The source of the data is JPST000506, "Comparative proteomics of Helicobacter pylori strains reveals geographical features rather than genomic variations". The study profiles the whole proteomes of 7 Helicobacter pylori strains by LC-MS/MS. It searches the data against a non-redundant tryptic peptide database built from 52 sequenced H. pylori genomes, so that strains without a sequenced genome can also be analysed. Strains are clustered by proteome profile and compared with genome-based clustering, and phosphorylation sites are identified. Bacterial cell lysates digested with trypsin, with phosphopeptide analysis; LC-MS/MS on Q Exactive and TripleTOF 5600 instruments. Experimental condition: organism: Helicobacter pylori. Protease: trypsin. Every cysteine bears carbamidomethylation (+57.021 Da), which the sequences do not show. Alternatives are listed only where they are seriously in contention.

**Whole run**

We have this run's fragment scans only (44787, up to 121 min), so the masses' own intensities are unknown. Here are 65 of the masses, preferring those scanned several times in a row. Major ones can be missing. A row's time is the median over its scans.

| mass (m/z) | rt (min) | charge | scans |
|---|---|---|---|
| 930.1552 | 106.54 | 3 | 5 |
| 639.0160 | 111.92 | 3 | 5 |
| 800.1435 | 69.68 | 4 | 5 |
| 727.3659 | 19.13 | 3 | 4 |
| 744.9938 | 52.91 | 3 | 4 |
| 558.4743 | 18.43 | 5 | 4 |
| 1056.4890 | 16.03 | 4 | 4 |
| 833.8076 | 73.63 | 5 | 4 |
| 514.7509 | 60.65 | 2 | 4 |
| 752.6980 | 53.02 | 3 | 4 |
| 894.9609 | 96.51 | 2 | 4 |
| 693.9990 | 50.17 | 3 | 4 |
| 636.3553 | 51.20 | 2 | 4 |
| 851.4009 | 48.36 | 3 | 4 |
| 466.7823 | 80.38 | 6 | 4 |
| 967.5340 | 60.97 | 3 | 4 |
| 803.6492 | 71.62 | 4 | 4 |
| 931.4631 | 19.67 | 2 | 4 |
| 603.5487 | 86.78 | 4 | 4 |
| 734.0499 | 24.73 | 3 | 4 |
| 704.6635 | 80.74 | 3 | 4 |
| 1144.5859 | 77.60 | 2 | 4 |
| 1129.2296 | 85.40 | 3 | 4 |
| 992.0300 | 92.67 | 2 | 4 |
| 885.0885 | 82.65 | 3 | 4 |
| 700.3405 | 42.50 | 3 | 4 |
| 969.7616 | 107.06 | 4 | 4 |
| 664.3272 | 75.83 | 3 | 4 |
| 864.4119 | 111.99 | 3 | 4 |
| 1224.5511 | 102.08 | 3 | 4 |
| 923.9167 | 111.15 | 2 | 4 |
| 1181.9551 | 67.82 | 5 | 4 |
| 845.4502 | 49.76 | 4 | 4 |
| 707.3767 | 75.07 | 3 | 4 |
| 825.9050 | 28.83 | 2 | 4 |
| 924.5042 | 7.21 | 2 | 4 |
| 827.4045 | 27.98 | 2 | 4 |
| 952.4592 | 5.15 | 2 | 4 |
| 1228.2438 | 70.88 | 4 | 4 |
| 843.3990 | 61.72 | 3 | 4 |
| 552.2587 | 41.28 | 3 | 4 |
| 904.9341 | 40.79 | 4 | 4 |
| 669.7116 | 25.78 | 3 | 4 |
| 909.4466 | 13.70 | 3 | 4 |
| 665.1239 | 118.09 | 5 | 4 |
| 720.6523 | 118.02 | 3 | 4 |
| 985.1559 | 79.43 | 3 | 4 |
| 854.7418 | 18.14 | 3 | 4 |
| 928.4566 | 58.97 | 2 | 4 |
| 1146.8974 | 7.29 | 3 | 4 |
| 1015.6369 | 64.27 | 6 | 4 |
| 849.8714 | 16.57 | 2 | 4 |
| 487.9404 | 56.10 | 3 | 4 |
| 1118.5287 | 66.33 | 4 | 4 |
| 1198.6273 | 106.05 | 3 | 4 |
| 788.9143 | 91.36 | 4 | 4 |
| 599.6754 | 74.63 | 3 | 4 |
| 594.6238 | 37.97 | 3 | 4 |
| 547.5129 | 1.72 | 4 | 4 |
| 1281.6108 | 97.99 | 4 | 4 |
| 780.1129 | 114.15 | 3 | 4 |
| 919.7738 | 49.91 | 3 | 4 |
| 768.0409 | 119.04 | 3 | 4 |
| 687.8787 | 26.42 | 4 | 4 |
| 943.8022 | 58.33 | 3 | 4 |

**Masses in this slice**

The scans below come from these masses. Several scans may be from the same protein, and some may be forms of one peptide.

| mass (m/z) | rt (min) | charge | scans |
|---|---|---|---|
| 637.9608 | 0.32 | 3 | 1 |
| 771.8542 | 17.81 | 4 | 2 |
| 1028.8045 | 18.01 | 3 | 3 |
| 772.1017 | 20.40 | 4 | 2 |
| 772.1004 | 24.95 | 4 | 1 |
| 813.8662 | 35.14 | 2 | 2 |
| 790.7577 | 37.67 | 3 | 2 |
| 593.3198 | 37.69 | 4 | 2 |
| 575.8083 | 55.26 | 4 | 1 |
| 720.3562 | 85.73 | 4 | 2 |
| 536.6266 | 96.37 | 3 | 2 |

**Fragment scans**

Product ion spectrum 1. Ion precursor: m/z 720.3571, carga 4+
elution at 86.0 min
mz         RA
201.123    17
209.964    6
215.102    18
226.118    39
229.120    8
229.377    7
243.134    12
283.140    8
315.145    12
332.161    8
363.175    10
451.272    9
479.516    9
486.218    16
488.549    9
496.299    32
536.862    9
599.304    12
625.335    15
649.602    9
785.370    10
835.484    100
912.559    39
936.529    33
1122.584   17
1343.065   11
Rank 1: IDIEGAWQFPQGGIDEGETPLEALHR (0.90)
Peak annotations:
- a2, 201.123
- int(PQ), 226.118
- b2, 229.120
- int(IE), 243.134
- int(PQG), 283.140
- int(WQ), 315.145
- y4, 496.299
- b6, 599.304
- y5, 625.335
- b7, 785.370
- y7, 835.484
- y8, 936.529
- y10, 1122.584

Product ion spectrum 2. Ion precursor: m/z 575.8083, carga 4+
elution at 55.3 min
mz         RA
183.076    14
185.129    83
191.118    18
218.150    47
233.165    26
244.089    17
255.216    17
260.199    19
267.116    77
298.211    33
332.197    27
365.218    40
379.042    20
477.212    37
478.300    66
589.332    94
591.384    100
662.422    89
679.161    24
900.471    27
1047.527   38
Rank 1: IAMLSSHHIYAGDELAILFAK (0.90)
Peak annotations:
- b2, 185.129
- y2, 218.150
- int(LAI), 298.211
- int(LFA), 332.197
- y3, 365.218
- y4, 478.300
- y5, 591.384
- y6, 662.422

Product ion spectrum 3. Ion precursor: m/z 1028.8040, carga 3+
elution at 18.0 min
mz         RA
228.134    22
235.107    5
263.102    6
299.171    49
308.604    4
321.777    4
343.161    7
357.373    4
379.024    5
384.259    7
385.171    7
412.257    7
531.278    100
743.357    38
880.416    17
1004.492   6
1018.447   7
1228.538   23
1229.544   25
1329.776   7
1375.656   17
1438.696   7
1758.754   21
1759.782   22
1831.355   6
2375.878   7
Rank 1: ALNIDFSSLYSDPNGDFPNHHPDPSEAK (0.55) / ALNIDFSSLYSDPDGNFPNHHPDPSEAK (0.25)
More than one sequence is compatible with the scan.
Peak annotations under the best match:
- int(LN), 228.134
- int(FS), 235.107
- int(DF), 263.102
- b3, 299.171
- int(NID), 343.161
- a4, 384.259
- int(PSEA), 385.171
- b4, 412.257
- y5, 531.278
- y7, 743.357
- y8, 880.416
- y12, 1375.656
- y16, 1758.754

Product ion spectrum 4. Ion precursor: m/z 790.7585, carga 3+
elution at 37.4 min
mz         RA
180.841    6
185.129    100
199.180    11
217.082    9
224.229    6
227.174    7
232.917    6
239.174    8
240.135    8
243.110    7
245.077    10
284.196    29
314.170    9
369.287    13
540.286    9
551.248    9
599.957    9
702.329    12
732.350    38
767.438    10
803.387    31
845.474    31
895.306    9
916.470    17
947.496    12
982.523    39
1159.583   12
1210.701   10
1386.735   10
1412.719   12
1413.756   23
Rank 1: IAVSEEEKFEIIHNLQETLK (0.60)
Peak annotations:
- b2, 185.129
- b3, 284.196
- y7, 845.474
- y8, 982.523

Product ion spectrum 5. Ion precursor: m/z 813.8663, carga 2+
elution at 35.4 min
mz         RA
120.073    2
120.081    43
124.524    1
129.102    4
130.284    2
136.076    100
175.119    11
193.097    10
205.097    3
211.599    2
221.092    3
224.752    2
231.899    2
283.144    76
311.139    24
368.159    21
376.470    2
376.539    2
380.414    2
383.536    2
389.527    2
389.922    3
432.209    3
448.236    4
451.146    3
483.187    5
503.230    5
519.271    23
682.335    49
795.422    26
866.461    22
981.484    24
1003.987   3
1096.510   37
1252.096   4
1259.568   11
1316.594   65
Rank 1: YFGYDDALYACLR (0.99)
Peak annotations:
- imm. F, 120.081
- imm. Y, 136.076
- y1, 175.119
- int(GY-CO), 193.097
- int(FG), 205.097
- int(GY), 221.092
- a2, 283.144
- b2, 311.139
- b3, 368.159
- y3, 448.236
- int(GYDD), 451.146
- int(FGYD), 483.187
- y4, 519.271
- y5, 682.335
- y6, 795.422
- y7, 866.461
- y8, 981.484
- y9, 1096.510
- y10, 1259.568
- y11, 1316.594

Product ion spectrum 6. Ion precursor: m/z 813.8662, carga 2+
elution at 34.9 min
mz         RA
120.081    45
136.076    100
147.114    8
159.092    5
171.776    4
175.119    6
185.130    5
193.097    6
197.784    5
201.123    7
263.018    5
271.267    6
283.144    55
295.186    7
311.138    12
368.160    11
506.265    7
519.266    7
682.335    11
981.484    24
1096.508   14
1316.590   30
Same precursor as scan 5. Recurring here: that scan's b2, b3, y1, y4, y5, y8, y9 and y11.
Rank 1: YFGYDDALYACLR (0.99)
Peak annotations:
- imm. F, 120.081
- imm. Y, 136.076
- y1, 175.119
- int(AL), 185.130
- a2, 283.144
- b2, 311.138
- b3, 368.160
- y4, 519.266
- y5, 682.335
- y8, 981.484
- y9, 1096.508
- y11, 1316.590

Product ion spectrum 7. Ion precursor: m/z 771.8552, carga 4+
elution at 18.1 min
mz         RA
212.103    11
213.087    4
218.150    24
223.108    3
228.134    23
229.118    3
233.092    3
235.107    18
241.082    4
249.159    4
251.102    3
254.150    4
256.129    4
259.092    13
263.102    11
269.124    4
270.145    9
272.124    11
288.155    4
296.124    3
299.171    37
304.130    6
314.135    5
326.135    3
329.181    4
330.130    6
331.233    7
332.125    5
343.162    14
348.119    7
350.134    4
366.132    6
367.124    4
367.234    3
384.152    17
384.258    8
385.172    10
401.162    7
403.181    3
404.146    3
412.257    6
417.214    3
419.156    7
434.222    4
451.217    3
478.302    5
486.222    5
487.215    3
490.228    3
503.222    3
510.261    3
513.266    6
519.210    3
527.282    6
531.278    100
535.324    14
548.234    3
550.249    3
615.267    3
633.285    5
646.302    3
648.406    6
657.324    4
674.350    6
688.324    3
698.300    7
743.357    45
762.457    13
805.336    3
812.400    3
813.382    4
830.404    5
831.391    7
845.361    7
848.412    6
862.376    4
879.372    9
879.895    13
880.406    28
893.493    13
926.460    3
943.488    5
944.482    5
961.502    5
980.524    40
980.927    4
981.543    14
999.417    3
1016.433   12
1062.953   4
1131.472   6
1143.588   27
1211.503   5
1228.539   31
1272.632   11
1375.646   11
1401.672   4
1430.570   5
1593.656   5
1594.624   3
Rank 1: ALNIDFSSLYSDPNGDFPNHHPDPSEAK (0.60) / ALNIDFSSLYSDPDGNFPNHHPDPSEAK (0.40)
More than one sequence is compatible with the scan.
Peak annotations under the best match:
- y2, 218.150
- int(PNG), 269.124
- int(SSL-H2O), 270.145
- int(SSL), 288.155
- int(PSE-H2O), 296.124
- b3, 299.171
- int(PSE), 314.135
- y3-H2O, 329.181
- int(DFS-H2O), 332.125
- int(NID), 343.162
- int(YSD-H2O), 348.119
- int(DFS), 350.134
- int(YSD), 366.132
- int(DPNG), 384.152
- a4, 384.258
- int(PSEA), 385.172
- b4, 412.257
- y4, 434.222
- int(SSLY), 451.217
- int(PNHH), 486.222
- int(NIDF), 490.228
- b5-NH3, 510.261
- y5-H2O, 513.266
- b5, 527.282
- y5, 531.278
- y6, 646.302
- b6-NH3, 657.324
- b6, 674.350
- y12++, 688.324
- int(PNHHPD), 698.300
- y7, 743.357
- b8-H2O, 830.404
- b8-NH3, 831.391
- b8, 848.412
- y16++, 879.895
- y8, 880.406
- b9-H2O, 943.488
- b9-NH3, 944.482
- b9, 961.502
- y18++, 980.927
- y12, 1375.646

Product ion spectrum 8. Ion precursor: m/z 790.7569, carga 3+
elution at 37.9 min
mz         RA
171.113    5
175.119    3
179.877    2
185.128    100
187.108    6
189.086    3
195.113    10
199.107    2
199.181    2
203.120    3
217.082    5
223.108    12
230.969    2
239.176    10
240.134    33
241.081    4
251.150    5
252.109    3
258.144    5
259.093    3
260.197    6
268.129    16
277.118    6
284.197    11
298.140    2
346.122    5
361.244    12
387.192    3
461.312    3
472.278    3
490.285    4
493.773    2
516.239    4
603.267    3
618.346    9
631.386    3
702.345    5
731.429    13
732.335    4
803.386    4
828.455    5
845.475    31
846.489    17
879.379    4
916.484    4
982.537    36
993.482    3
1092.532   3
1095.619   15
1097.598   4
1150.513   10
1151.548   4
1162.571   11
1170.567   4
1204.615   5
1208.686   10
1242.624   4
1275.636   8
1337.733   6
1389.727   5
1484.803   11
Rank 1: IAVSEEEKFEIIHNLQETLK (0.99)
Peak annotations:
- int(AV), 171.113
- b2, 185.128
- int(VS), 187.108
- int(SE-CO), 189.086
- int(SE), 217.082
- int(EK-H2O), 240.134
- int(EE-H2O), 241.081
- int(IH), 251.150
- int(HN), 252.109
- int(EK), 258.144
- int(EE), 259.093
- y2, 260.197
- int(FE), 277.118
- b3, 284.197
- int(SEE), 346.122
- y3, 361.244
- y4-H2O, 472.278
- y4, 490.285
- y5, 618.346
- y6, 731.429
- y7-NH3, 828.455
- y7, 845.475
- y8, 982.537
- y9, 1095.619
- b10, 1162.571
- y10, 1208.686
- b11, 1275.636
- y11, 1337.733
- y12, 1484.803

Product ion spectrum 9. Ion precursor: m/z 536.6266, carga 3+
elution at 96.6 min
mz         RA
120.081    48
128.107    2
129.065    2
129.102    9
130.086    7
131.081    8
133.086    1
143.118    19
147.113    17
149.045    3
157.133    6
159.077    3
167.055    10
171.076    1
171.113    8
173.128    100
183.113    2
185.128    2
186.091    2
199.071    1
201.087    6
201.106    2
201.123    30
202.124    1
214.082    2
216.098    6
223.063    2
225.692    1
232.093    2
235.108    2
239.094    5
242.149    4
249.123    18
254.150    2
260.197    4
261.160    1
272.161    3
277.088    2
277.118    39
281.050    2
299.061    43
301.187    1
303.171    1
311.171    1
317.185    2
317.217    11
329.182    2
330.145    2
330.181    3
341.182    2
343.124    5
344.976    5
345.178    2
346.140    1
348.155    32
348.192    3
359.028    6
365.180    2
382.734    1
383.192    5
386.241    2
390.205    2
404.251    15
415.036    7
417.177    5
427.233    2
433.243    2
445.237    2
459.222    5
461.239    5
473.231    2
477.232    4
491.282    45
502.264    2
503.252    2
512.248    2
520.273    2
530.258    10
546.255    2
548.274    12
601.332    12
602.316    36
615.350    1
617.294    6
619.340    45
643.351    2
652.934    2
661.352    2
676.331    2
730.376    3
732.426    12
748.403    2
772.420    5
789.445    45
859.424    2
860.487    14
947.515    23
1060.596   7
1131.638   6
Rank 1: SLFEALSAGLQSSGLK (0.99)
Peak annotations:
- imm. F, 120.081
- int(AG), 129.065
- y1-H2O, 129.102
- y1-NH3, 130.086
- int(SA-CO), 131.081
- int(GL-CO), 143.118
- y1, 147.113
- int(AL-CO), 157.133
- int(SA), 159.077
- int(GL), 171.113
- a2, 173.128
- b2-H2O, 183.113
- int(AL), 185.128
- int(EA), 201.087
- b2, 201.123
- int(SSG-H2O), 214.082
- int(QS), 216.098
- int(SSG), 232.093
- int(LQ), 242.149
- int(FE-CO), 249.123
- int(ALS-H2O), 254.150
- y2, 260.197
- int(LF), 261.160
- int(ALS), 272.161
- int(FE), 277.118
- int(LQS-H2O), 311.171
- y3, 317.217
- int(LQS), 329.182
- int(FEA-H2O), 330.145
- b3-H2O, 330.181
- int(SSGL), 345.178
- int(FEA), 348.155
- b3, 348.192
- y4-H2O, 386.241
- int(LFE), 390.205
- y4, 404.251
- b4-H2O, 459.222
- int(LFEA), 461.239
- b4, 477.232
- y5, 491.282
- a5, 520.273
- b5-H2O, 530.258
- b5, 548.274
- y6-H2O, 601.332
- y6-NH3, 602.316
- y6, 619.340
- b6-H2O, 643.351
- b6, 661.352
- b7-H2O, 730.376
- y7, 732.426
- y8-NH3, 772.420
- y8, 789.445
- y9, 860.487
- y10, 947.515
- y11, 1060.596
- y12, 1131.638

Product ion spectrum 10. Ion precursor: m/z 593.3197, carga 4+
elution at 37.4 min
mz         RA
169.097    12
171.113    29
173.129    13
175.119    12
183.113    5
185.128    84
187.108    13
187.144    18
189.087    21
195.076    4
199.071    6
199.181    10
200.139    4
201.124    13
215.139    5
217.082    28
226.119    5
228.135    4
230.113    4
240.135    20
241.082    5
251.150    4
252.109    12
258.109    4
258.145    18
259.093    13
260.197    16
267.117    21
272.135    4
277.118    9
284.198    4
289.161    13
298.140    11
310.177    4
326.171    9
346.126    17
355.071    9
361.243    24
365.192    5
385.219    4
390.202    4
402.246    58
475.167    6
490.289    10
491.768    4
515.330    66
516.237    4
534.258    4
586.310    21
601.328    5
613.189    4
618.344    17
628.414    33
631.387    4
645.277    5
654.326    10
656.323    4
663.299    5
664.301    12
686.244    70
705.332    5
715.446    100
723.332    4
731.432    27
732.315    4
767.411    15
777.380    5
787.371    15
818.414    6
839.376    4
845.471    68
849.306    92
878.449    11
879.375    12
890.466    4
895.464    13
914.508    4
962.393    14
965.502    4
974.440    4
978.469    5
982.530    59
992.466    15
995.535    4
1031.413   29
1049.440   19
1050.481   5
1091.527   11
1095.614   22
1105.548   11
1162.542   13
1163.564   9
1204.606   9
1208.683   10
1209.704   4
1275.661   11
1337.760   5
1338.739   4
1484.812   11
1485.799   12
The same neutral mass as scan 8, at another charge and at about the same time. Recurring here: that scan's y5, y6, y7, y8, y9, y10, y11 and y12.
Rank 1: IAVSEEEKFEIIHNLQETLK (0.99)
Peak annotations:
- b2, 185.128
- int(AVS-H2O), 240.135
- int(AVS), 258.145
- y2, 260.197
- b3, 284.198
- int(SEE), 346.126
- y3, 361.243
- int(IHN), 365.192
- int(FEI), 390.202
- int(SEEE), 475.167
- y4, 490.289
- y8++, 491.768
- int(EEKF), 534.258
- y5-NH3, 601.328
- y5, 618.344
- y6, 731.432
- y7, 845.471
- y8-NH3, 965.502
- y8, 982.530
- y9, 1095.614
- y10, 1208.683
- b11, 1275.661
- y11, 1337.760
- y12, 1484.812

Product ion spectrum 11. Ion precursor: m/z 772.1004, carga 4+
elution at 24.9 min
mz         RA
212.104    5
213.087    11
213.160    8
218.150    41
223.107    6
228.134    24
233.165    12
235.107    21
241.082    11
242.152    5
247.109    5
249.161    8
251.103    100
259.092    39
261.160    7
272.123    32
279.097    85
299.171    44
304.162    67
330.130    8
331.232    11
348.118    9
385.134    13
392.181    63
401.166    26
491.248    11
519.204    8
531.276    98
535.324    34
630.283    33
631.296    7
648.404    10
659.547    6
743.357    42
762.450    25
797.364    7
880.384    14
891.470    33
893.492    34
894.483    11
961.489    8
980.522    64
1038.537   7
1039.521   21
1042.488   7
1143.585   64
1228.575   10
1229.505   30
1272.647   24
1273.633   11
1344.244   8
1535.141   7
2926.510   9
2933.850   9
Rank 1: ALNIDFSSLYSDPDGDFPNHHPDPSEAK (0.90)
Peak annotations:
- y2, 218.150
- b3, 299.171
- y5, 531.276
- y7, 743.357
- y16++, 880.384
- b9, 961.489
- y11, 1228.575

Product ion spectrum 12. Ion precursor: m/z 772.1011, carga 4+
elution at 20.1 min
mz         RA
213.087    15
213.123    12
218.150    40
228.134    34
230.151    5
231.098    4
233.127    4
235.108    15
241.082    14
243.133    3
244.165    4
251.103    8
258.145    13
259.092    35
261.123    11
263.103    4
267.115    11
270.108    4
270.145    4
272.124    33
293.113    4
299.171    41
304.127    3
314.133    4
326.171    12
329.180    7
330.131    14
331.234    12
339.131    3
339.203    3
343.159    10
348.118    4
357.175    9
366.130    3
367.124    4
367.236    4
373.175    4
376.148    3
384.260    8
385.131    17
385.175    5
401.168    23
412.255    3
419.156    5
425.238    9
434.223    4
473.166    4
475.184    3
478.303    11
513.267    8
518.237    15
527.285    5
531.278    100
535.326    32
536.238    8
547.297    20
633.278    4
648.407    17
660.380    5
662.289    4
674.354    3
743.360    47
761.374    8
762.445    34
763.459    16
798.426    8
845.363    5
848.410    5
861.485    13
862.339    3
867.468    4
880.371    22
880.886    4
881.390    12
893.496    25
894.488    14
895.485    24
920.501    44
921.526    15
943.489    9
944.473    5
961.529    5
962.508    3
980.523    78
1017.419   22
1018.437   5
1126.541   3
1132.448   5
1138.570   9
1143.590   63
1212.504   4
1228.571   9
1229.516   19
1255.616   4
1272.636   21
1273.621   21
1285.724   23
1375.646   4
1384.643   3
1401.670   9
Same precursor as scan 11, but 5 min earlier. Recurring here: that scan's b3, y2, y5, y7, y11 and y16++.
Rank 1: ALNIDFSSLYSDPDGDFPNHHPDPSEAK (0.90)
Peak annotations:
- y2, 218.150
- int(PDG), 270.108
- b3, 299.171
- int(PSE), 314.133
- y3-H2O, 329.180
- int(NID), 343.159
- int(YSD-H2O), 348.118
- int(YSD), 366.130
- a4, 384.260
- b4, 412.255
- y4, 434.223
- y5-H2O, 513.267
- b5, 527.285
- y5, 531.278
- b6, 674.354
- y7, 743.360
- b7, 761.374
- b8, 848.410
- y16++, 880.371
- b9-H2O, 943.489
- b9-NH3, 944.473
- y11, 1228.571
- y12, 1375.646

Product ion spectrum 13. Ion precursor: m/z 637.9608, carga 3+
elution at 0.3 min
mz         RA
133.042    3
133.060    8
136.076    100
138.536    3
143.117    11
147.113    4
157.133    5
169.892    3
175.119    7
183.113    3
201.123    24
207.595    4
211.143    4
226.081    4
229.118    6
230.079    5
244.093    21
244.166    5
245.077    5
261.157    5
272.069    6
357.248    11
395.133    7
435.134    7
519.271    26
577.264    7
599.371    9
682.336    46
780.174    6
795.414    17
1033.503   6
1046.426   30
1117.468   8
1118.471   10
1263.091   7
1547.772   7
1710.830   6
Compared with scan 5, this peptide measures about 285.14 Da heavier. Recurring here: that scan's y1, y4, y5 and y6.
Rank 1: ERYFGYDDALYACLR (0.90)
Peak annotations:
- imm. C(cam), 133.042
- imm. Y, 136.076
- y1, 175.119
- y4, 519.271
- y5, 682.336
- y6, 795.414
- b8, 1046.426
- b9, 1117.468
- b9 M+1, 1118.471

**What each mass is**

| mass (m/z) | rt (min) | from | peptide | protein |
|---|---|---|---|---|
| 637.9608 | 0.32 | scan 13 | ERYFGYDDALYACLR | Phosphomannomutase/phosphoglucomutase (A0A7K1P058) |
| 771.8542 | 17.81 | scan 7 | ALNIDFSSLYSDPNGDFPNHHPDPSEAK (uncertain) | Phosphomannomutase/phosphoglucomutase (A0A7K1P058) (or a close relative), if the peptide is right |
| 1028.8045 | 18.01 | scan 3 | ALNIDFSSLYSDPNGDFPNHHPDPSEAK (uncertain) | Phosphomannomutase/phosphoglucomutase (A0A7K1P058) (or a close relative), if the peptide is right |
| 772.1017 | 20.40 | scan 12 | ALNIDFSSLYSDPDGDFPNHHPDPSEAK | Phosphomannomutase/phosphoglucomutase (A0A7K1P058) (or a close relative) |
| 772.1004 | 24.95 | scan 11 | ALNIDFSSLYSDPDGDFPNHHPDPSEAK | Phosphomannomutase/phosphoglucomutase (A0A7K1P058) (or a close relative) |
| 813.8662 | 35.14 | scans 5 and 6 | YFGYDDALYACLR | Phosphomannomutase/phosphoglucomutase (A0A7K1P058) |
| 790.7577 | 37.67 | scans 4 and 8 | IAVSEEEKFEIIHNLQETLK | Phosphomannomutase/phosphoglucomutase (A0A7K1P058) |
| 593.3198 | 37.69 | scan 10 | IAVSEEEKFEIIHNLQETLK | Phosphomannomutase/phosphoglucomutase (A0A7K1P058) |
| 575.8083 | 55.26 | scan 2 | IAMLSSHHIYAGDELAILFAK | a variant or close relative of Phosphomannomutase/phosphoglucomutase (A0A7K1P058) |
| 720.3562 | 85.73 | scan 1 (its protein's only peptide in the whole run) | IDIEGAWQFPQGGIDEGETPLEALHR | rppH (rests on one peptide) |
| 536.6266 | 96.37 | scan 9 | SLFEALSAGLQSSGLK | Phosphomannomutase/phosphoglucomutase (A0A7K1P058) |

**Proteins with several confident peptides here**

- Scans 2, 5, 6, 8, 9, 10, 11, 12 and 13: 6 peptides of Phosphomannomutase/phosphoglucomutase (F7218_03775, A0A7K1P058) or of its close relatives. Scans 3, 4 and 7 may belong here too.